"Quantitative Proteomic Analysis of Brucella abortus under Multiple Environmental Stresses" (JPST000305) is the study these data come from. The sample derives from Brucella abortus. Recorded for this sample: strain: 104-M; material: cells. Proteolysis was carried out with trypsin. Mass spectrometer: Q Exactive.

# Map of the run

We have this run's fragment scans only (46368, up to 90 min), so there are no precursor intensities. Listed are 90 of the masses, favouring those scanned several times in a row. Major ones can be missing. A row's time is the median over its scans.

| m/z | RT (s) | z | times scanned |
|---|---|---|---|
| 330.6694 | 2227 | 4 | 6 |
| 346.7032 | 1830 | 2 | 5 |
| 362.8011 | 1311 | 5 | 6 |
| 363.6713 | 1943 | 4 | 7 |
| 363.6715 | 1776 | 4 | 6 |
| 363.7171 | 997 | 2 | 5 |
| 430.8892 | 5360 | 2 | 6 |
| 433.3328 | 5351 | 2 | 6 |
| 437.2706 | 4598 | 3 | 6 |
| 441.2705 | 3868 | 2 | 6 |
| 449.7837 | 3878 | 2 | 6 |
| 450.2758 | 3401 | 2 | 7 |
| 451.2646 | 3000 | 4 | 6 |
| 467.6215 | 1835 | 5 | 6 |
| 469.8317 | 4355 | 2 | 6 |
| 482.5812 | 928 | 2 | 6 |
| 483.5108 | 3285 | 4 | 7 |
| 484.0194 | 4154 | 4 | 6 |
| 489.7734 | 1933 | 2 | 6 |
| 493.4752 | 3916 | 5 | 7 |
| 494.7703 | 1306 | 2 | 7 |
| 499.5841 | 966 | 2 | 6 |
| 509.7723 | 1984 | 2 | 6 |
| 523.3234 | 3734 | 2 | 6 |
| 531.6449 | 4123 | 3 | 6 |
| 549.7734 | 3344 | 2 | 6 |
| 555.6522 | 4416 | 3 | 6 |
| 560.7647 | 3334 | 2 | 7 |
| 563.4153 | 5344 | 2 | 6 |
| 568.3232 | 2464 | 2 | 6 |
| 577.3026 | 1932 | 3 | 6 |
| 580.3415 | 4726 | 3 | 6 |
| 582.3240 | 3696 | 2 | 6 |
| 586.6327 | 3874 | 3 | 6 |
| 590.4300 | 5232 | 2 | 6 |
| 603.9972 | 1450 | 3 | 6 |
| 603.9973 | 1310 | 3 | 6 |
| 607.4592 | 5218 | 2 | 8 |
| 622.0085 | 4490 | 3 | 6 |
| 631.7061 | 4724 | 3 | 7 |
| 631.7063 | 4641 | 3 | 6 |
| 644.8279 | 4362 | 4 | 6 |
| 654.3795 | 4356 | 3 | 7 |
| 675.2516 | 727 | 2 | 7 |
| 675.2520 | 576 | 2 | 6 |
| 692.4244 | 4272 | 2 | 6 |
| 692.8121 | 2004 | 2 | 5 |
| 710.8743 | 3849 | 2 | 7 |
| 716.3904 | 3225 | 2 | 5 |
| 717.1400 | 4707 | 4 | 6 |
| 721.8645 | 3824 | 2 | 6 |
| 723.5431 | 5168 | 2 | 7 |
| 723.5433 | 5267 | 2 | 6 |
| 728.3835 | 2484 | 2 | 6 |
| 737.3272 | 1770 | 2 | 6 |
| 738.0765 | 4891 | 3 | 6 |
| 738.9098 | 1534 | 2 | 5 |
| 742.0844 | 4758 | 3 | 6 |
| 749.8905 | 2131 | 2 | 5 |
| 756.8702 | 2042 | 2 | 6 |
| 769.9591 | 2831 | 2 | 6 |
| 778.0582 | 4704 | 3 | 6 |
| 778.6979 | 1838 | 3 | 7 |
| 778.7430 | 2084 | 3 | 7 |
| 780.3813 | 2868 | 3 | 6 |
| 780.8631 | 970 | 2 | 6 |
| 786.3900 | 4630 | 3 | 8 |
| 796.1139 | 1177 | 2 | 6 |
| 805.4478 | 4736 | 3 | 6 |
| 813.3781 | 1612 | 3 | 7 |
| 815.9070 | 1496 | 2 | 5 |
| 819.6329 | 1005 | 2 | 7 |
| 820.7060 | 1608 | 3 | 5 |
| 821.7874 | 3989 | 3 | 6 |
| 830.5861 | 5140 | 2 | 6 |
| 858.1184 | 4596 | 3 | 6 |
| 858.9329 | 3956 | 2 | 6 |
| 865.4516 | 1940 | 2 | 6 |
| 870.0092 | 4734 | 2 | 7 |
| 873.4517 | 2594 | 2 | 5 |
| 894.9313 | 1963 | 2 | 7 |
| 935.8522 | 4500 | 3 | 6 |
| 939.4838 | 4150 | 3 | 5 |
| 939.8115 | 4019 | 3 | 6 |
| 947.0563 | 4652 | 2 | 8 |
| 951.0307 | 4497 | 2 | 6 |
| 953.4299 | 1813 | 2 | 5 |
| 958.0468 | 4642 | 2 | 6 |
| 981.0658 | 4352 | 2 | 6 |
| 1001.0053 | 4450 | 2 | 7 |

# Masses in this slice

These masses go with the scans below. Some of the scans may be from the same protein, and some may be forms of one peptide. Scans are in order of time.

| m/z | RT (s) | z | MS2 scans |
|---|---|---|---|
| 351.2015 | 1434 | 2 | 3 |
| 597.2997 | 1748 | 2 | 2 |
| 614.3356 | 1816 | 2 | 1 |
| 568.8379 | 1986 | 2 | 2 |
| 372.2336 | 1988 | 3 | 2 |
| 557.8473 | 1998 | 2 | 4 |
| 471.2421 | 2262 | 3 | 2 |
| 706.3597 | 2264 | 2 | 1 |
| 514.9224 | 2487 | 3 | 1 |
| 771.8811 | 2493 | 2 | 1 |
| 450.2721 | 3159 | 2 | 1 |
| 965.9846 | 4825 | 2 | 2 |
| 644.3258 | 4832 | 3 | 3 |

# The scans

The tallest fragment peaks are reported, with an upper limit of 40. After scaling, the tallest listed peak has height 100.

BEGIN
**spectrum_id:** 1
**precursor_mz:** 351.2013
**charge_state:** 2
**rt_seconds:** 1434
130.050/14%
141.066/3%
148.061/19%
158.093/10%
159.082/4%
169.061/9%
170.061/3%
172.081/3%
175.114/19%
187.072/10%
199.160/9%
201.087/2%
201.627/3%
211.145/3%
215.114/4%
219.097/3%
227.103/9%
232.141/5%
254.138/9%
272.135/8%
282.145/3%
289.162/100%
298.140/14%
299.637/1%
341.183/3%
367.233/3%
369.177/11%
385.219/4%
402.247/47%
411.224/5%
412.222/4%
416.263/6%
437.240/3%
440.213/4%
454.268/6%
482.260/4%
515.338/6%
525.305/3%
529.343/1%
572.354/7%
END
Matched peaks: [(232.141, "y2 +GR"), (289.162, "y3 +G"), (402.247, "y4 +I"), (201.627, "y4(2+)"), (572.354, "y6 +GL"), (187.072, "b2 +EG"), (158.093, "y1-17"), (215.114, "y2-17"), (272.135, "y3-17"), (385.219, "y4-17"), (169.061, "b2-18"), (282.145, "b3-18")]
Possible identities:
1) EGLIGGR, 0.99
Source protein: Small ribosomal subunit protein bS21 (rpsU, Q579I3)

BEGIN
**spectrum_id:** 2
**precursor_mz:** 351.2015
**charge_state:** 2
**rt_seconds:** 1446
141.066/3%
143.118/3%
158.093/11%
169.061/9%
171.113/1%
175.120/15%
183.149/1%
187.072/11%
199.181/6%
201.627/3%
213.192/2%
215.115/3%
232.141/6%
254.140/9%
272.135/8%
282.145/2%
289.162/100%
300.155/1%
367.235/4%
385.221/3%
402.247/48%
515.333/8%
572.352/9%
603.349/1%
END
Same precursor as scan 1 and at about the same time. Recurring here: scan 1's b2, y2, y3, y4, y4(2+) and y6.
Matched peaks: [(175.120, "y1 +R"), (232.141, "y2 +G"), (289.162, "y3 +G"), (402.247, "y4 +I"), (201.627, "y4(2+)"), (515.333, "y5 +L"), (572.352, "y6 +G"), (187.072, "b2 +EG"), (300.155, "b3 +L"), (158.093, "y1-17"), (215.115, "y2-17"), (272.135, "y3-17"), (385.221, "y4-17"), (169.061, "b2-18"), (282.145, "b3-18"), (143.118, "int(GL-28)"), (171.113, "int(GL)")]
Possible identities:
1) EGLIGGR, 0.99
Source protein: Small ribosomal subunit protein bS21 (rpsU, Q579I3)

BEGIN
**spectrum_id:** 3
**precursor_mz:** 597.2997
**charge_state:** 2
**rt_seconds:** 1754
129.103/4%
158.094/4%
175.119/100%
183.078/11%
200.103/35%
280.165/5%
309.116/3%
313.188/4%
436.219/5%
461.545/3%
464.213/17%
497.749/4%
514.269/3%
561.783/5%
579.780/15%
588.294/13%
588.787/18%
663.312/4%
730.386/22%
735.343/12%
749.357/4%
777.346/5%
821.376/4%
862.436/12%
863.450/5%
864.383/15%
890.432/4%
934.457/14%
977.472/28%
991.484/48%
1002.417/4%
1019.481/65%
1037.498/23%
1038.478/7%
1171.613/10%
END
Matched peaks: none
Possible identities: no peptide assigned

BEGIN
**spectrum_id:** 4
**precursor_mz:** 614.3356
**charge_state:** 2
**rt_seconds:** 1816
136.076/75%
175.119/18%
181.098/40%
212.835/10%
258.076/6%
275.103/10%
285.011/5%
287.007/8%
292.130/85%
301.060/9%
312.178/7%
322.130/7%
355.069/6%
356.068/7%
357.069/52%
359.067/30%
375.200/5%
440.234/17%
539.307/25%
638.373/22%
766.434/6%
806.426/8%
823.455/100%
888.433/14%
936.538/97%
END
Matched peaks: [(175.119, "y1 +R"), (312.178, "y2 +H"), (440.234, "y3 +Q"), (539.307, "y4 +V"), (638.373, "y5 +V"), (766.434, "y6 +Q"), (823.455, "y7 +G"), (936.538, "y8 +I"), (292.130, "b2 +YQ"), (806.426, "y7-17"), (275.103, "b2-17"), (136.076, "Imm-Y")]
Possible identities:
1) YQIGQVVQHR, 0.99
Source protein: Heat shock protein HspQ (BruAb2_0650, Q577X3)

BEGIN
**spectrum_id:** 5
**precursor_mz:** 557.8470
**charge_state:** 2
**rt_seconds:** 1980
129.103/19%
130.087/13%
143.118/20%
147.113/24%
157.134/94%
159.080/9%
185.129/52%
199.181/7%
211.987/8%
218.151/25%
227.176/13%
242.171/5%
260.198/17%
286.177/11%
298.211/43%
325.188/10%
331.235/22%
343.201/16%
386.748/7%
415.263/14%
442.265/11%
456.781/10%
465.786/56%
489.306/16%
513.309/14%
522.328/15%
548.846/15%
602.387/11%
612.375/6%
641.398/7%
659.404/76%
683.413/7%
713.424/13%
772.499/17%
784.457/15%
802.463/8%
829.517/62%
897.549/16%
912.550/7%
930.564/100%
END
Matched peaks: [(147.113, "y1 +K"), (218.151, "y2 +A"), (489.306, "y5 +TLG"), (930.564, "y9"), (465.786, "y9(2+)"), (185.129, "b2 +LA"), (298.211, "b3 +L"), (897.549, "b9"), (129.103, "y1-18"), (130.087, "y1-17"), (912.550, "y9-18"), (456.781, "y9-18(2+)"), (157.134, "a2"), (548.846, "prec-18(2+)"), (343.201, "int(TLGA)"), (442.265, "int(LAEK)")]
Possible identities:
1) LALAEKTLGAK, 0.95
Source protein: SoxG, sarcosine oxidase, gamma subunit (soxG, Q57FF0)

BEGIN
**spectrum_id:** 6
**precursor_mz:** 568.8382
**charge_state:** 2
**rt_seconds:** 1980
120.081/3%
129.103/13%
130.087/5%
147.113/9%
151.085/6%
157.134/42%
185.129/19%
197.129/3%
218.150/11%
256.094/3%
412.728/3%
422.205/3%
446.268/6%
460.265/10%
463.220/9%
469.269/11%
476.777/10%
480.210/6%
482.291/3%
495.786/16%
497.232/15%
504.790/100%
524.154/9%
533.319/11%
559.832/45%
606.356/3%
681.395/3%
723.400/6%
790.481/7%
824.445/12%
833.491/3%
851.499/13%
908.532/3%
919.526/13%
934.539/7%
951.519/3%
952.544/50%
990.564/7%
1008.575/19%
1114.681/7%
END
Matched peaks: none
Possible identities: no reliable match

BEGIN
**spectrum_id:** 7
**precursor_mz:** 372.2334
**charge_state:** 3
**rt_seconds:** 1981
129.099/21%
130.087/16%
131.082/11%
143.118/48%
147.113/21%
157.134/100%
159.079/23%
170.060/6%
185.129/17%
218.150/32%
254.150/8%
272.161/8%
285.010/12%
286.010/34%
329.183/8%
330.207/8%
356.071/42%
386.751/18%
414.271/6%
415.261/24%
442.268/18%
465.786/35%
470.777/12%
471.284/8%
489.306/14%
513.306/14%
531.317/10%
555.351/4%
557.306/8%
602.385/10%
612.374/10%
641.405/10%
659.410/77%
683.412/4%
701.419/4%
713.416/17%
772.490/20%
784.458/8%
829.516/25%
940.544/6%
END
Same neutral mass as scan 5, in a different charge state and at about the same time. The peaks in common include scan 5's b2, y1, y2, y5 and y9(2+).
Matched peaks: [(147.113, "y1 +K"), (218.150, "y2 +A"), (489.306, "y5 +TLG"), (465.786, "y9(2+)"), (185.129, "b2 +LA"), (130.087, "y1-17"), (157.134, "a2"), (254.150, "int(TLG-18)"), (272.161, "int(TLG)"), (329.183, "int(AEK)"), (442.268, "int(LAEK)")]
Possible identities:
1) LALAEKTLGAK, 0.90
Source protein: SoxG, sarcosine oxidase, gamma subunit (soxG, Q57FF0)

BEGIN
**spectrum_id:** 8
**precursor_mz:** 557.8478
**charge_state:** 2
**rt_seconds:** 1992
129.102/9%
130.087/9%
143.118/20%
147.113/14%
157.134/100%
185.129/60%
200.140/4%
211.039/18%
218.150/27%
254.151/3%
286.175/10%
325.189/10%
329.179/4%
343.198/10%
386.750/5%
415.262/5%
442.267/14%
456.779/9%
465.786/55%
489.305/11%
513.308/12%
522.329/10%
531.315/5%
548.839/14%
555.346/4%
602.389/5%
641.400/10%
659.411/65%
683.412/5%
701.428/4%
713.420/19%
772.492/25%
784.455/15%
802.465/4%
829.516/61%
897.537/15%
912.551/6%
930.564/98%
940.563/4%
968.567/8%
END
Same precursor as scan 5 and at about the same time. Recurring here: scan 5's b2, b9, y1, y2, y5, y9 and y9(2+).
Matched peaks: [(147.113, "y1 +K"), (218.150, "y2 +A"), (489.305, "y5 +TLG"), (930.564, "y9"), (465.786, "y9(2+)"), (185.129, "b2 +LA"), (897.537, "b9"), (129.102, "y1-18"), (130.087, "y1-17"), (200.140, "y2-18"), (912.551, "y9-18"), (456.779, "y9-18(2+)"), (157.134, "a2"), (548.839, "prec-18(2+)"), (343.198, "int(TLGA)"), (442.267, "int(LAEK)")]
Possible identities:
1) LALAEKTLGAK, 0.85
Source protein: SoxG, sarcosine oxidase, gamma subunit (soxG, Q57FF0)

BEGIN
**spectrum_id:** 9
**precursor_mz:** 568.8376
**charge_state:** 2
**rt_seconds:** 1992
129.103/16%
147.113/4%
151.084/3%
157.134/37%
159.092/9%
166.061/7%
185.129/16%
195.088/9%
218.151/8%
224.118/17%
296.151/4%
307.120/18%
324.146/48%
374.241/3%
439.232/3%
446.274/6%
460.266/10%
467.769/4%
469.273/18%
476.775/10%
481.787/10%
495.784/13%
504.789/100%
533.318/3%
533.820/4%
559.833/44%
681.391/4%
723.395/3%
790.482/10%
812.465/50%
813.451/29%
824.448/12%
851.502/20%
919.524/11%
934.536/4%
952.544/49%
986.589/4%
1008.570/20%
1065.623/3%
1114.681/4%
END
Matched peaks: none
Possible identities: no peptide assigned

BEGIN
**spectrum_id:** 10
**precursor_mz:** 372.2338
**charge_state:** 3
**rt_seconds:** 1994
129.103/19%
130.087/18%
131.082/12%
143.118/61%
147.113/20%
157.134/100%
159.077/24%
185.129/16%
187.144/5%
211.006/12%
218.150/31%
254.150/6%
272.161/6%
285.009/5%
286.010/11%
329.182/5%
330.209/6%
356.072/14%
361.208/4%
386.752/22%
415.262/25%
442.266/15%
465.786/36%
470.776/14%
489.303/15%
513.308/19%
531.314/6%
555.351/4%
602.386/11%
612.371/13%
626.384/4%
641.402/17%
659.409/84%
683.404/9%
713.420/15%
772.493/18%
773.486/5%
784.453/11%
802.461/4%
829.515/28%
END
The same neutral mass as scan 5, at another charge and at about the same time. The peaks in common include scan 5's b2, y1, y2, y5 and y9(2+).
Matched peaks: [(147.113, "y1 +K"), (218.150, "y2 +A"), (489.303, "y5 +TLG"), (465.786, "y9(2+)"), (185.129, "b2 +LA"), (626.384, "b6"), (129.103, "y1-18"), (130.087, "y1-17"), (157.134, "a2"), (254.150, "int(TLG-18)"), (272.161, "int(TLG)"), (329.182, "int(AEK)"), (442.266, "int(LAEK)")]
Possible identities:
1) LALAEKTLGAK, 0.90
Source protein: SoxG, sarcosine oxidase, gamma subunit (soxG, Q57FF0)

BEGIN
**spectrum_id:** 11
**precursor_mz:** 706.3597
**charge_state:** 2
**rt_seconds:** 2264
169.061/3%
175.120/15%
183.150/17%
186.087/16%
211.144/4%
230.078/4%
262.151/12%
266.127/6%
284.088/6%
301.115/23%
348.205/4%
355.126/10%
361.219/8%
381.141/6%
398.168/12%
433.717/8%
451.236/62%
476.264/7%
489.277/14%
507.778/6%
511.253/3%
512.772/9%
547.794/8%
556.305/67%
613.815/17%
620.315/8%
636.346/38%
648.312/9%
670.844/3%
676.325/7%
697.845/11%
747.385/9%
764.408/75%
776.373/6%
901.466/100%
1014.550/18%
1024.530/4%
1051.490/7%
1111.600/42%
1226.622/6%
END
Matched peaks: [(175.120, "y1 +R"), (262.151, "y2 +S"), (361.219, "y3 +V"), (489.277, "y4 +Q"), (636.346, "y5 +F"), (764.408, "y6 +Q"), (901.466, "y7 +H"), (451.236, "y7(2+)"), (1014.550, "y8 +I"), (507.778, "y8(2+)"), (1111.600, "y9 +P"), (556.305, "y9(2+)"), (1226.622, "y10 +D"), (613.815, "y10(2+)"), (670.844, "y11(2+) +N"), (186.087, "b2 +AN"), (301.115, "b3 +D"), (398.168, "b4 +P"), (511.253, "b5 +I"), (648.312, "b6 +H"), (776.373, "b7 +Q"), (1051.490, "b9 +FQ"), (747.385, "y6-17"), (547.794, "y9-17(2+)"), (169.061, "b2-17"), (284.088, "b3-17"), (381.141, "b4-17"), (620.315, "a6"), (697.845, "prec-17(2+)"), (183.150, "int(PI-28)"), (211.144, "int(PI)"), (230.078, "int(ND)"), (266.127, "int(HQ)"), (348.205, "int(PIH)"), (476.264, "int(PIHQ)")]
Possible identities:
1) ANDPIHQFQVSR, 0.99
Source protein: ATP synthase subunit a (atpB, Q57EY0)

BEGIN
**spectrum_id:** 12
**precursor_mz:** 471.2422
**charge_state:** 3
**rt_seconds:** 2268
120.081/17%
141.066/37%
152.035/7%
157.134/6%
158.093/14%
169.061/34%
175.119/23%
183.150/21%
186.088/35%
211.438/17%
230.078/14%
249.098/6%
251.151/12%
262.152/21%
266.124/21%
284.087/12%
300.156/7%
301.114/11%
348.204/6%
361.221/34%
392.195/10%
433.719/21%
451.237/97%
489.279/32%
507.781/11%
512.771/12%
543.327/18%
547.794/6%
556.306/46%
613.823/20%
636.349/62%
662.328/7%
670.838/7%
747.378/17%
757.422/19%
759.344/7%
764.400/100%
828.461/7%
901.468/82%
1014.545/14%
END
The same neutral mass as scan 11, at another charge and at about the same time. The peaks in common include scan 11's y6, y7, y7(2+), y8, y8(2+), y9(2+), y10(2+) and y11(2+).
Matched peaks: [(175.119, "y1 +R"), (262.152, "y2 +S"), (361.221, "y3 +V"), (489.279, "y4 +Q"), (636.349, "y5 +F"), (764.400, "y6 +Q"), (901.468, "y7 +H"), (451.237, "y7(2+)"), (1014.545, "y8 +I"), (507.781, "y8(2+)"), (556.306, "y9(2+) +P"), (613.823, "y10(2+) +D"), (670.838, "y11(2+) +N"), (186.088, "b2 +AN"), (301.114, "b3 +D"), (747.378, "y6-17"), (547.794, "y9-17(2+)"), (662.328, "y11-17(2+)"), (169.061, "b2-17"), (284.087, "b3-17"), (759.344, "b7-17"), (158.093, "a2"), (230.078, "int(ND)"), (251.151, "int(IH)"), (266.124, "int(HQ)"), (348.204, "int(PIH)"), (120.081, "Imm-F")]
Possible identities:
1) ANDPIHQFQVSR, 0.99
Source protein: ATP synthase subunit a (atpB, Q57EY0)

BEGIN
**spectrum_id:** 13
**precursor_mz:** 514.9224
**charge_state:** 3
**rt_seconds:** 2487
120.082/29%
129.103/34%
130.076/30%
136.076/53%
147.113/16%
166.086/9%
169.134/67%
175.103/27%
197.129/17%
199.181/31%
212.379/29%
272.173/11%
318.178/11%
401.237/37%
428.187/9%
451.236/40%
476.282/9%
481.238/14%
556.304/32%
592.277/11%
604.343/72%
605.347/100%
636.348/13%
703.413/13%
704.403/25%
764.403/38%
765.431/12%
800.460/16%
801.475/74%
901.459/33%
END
Against scan 11, this peptide measures about 131.04 Da heavier. Recurring here: that scan's y5, y6, y7, y7(2+) and y9(2+).
Matched peaks: [(636.348, "y5"), (764.403, "y6 +Q"), (901.459, "y7 +H"), (451.236, "y7(2+)"), (556.304, "y9(2+) +PI"), (120.082, "Imm-F")]
Possible identities:
1) MANDPIHQFQVSR, 0.90
Source protein: ATP synthase subunit a (atpB, Q57EY0)

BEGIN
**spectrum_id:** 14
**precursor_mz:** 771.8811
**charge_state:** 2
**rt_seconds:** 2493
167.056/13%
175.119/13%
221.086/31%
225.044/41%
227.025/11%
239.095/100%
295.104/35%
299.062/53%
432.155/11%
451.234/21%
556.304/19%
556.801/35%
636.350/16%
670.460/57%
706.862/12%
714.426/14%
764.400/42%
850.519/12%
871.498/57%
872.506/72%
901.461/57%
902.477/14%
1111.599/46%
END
The same neutral mass as scan 13, in a different charge state and at about the same time. The peaks in common include that scan's y5, y6, y7, y7(2+) and y9(2+).
Matched peaks: [(175.119, "y1 +R"), (636.350, "y5"), (764.400, "y6 +Q"), (901.461, "y7 +H"), (451.234, "y7(2+)"), (1111.599, "y9 +PI"), (556.304, "y9(2+)"), (432.155, "b4")]
Possible identities:
1) MANDPIHQFQVSR, 0.90
Source protein: ATP synthase subunit a (atpB, Q57EY0)

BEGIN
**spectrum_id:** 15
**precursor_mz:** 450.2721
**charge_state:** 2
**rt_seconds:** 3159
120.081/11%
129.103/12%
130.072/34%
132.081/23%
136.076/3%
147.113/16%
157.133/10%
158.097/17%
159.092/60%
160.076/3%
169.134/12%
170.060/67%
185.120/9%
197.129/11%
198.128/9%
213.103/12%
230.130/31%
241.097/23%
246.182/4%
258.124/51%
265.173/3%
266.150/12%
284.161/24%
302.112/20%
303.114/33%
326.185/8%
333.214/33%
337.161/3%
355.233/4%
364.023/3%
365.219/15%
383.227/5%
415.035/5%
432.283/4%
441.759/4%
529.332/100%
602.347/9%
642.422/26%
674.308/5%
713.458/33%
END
Matched peaks: [(147.113, "y1 +K"), (246.182, "y2 +V"), (333.214, "y3 +S"), (432.283, "y4 +V"), (529.332, "y5 +P"), (265.173, "y5(2+)"), (642.422, "y6 +I"), (713.458, "y7 +A"), (258.124, "b2 +WA"), (129.103, "y1-18"), (230.130, "a2"), (441.759, "prec-17(2+)"), (169.134, "int(PV-28)"), (197.129, "int(PV)"), (266.150, "int(PVS-18)"), (284.161, "int(PVS)"), (159.092, "Imm-W")]
Possible identities:
1) WAIPVSVK, 0.99
Source protein: Uncharacterized protein (BruAb1_1468, Q57C38)

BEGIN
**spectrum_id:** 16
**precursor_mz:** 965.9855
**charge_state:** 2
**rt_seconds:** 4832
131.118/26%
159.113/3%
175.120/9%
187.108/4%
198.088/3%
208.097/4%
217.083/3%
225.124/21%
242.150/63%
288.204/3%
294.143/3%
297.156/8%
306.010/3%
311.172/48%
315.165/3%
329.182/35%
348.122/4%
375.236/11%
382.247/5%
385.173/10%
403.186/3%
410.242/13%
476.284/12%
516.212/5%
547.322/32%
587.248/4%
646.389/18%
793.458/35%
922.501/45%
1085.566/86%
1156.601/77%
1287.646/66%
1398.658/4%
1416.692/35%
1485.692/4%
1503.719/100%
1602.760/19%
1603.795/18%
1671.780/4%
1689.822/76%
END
Matched peaks: [(175.120, "y1 +R"), (288.204, "y2 +L"), (375.236, "y3 +S"), (476.284, "y4 +T"), (547.322, "y5 +A"), (646.389, "y6 +V"), (793.458, "y7 +F"), (922.501, "y8 +E"), (1085.566, "y9 +Y"), (1156.601, "y10 +A"), (1287.646, "y11 +M"), (1416.692, "y12 +E"), (1503.719, "y13 +S"), (1689.822, "y15 +SV"), (242.150, "b2 +LQ"), (329.182, "b3 +S"), (225.124, "b2-17"), (311.172, "b3-18"), (410.242, "b4-18"), (159.113, "int(SV-28)"), (187.108, "int(SV)"), (217.083, "int(SE)"), (297.156, "int(QSV-18)"), (315.165, "int(QSV)"), (348.122, "int(SEM)"), (403.186, "int(SVSE)")]
Possible identities:
1) LQSVSEMAYEFVATSLR, 0.99
Source protein: ATP synthase subunit a (atpB, Q57EY0)

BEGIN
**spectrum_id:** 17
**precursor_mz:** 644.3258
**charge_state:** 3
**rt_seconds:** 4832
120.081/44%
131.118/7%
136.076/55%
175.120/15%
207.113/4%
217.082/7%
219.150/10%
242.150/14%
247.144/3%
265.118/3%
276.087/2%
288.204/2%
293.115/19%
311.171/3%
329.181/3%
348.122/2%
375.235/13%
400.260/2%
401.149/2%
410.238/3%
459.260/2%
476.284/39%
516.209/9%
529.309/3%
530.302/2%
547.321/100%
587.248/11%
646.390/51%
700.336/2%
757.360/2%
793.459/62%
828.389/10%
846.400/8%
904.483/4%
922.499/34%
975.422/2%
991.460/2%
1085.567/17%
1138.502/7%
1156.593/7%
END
Same neutral mass as scan 16, at another charge and at about the same time. Shared peaks include that scan's y3, y4, y5, y6, y7, y8, y9 and y10.
Matched peaks: [(175.120, "y1 +R"), (288.204, "y2 +L"), (375.235, "y3 +S"), (476.284, "y4 +T"), (547.321, "y5 +A"), (646.390, "y6 +V"), (793.459, "y7 +F"), (922.499, "y8 +E"), (1085.567, "y9 +Y"), (1156.593, "y10 +A"), (242.150, "b2 +LQ"), (329.181, "b3 +S"), (846.400, "b8"), (1138.502, "b10 +YE"), (459.260, "y4-17"), (529.309, "y5-18"), (904.483, "y8-18"), (700.336, "y12-17(2+)"), (311.171, "b3-18"), (410.238, "b4-18"), (757.360, "b7-18"), (828.389, "b8-18"), (991.460, "b9-18"), (217.082, "int(SE)"), (219.150, "int(FV-28)"), (247.144, "int(FV)"), (265.118, "int(YE-28)"), (293.115, "int(YE)"), (348.122, "int(SEM)"), (120.081, "Imm-F"), (136.076, "Imm-Y")]
Possible identities:
1) LQSVSEMAYEFVATSLR, 0.99
Source protein: ATP synthase subunit a (atpB, Q57EY0)

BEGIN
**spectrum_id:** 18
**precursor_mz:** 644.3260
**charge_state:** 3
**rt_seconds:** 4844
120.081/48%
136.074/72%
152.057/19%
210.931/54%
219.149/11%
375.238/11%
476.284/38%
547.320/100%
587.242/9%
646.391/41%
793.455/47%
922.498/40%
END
Same neutral mass as scan 16, at another charge and at about the same time. The peaks in common include scan 16's y3, y4, y5, y6, y7 and y8.
Matched peaks: [(375.238, "y3 +SLR"), (476.284, "y4 +T"), (547.320, "y5 +A"), (646.391, "y6 +V"), (793.455, "y7 +F"), (922.498, "y8 +E"), (120.081, "Imm-F"), (136.074, "Imm-Y")]
Possible identities:
1) LQSVSEMAYEFVATSLR, 0.90
Source protein: ATP synthase subunit a (atpB, Q57EY0)

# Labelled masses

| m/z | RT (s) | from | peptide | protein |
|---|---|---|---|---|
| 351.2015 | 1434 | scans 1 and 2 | EGLIGGR | rpsU |
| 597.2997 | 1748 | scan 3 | unlabelled | - |
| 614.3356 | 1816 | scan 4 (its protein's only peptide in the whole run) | YQIGQVVQHR | Heat shock protein HspQ (Q577X3) (rests on one peptide) |
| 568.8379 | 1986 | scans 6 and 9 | unlabelled | - |
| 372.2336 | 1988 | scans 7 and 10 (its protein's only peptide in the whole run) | LALAEKTLGAK | soxG (rests on one peptide) |
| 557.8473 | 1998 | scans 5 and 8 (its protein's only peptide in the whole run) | LALAEKTLGAK | soxG (rests on one peptide) |
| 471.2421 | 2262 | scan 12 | ANDPIHQFQVSR | atpB |
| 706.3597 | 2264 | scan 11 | ANDPIHQFQVSR | atpB |
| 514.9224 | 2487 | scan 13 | MANDPIHQFQVSR | atpB |
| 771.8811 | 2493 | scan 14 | MANDPIHQFQVSR | atpB |
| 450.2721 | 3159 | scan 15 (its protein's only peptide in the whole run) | WAIPVSVK | Uncharacterized protein (Q57C38) (rests on one peptide) |
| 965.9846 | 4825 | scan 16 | LQSVSEMAYEFVATSLR | atpB |
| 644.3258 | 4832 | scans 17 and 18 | LQSVSEMAYEFVATSLR | atpB |

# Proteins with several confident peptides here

- Scans 11, 12, 13, 14, 16, 17 and 18: 3 peptides of ATP synthase subunit a (atpB, Q57EY0). These scans cover residues 1-13 and 58-74 of its 249 residues.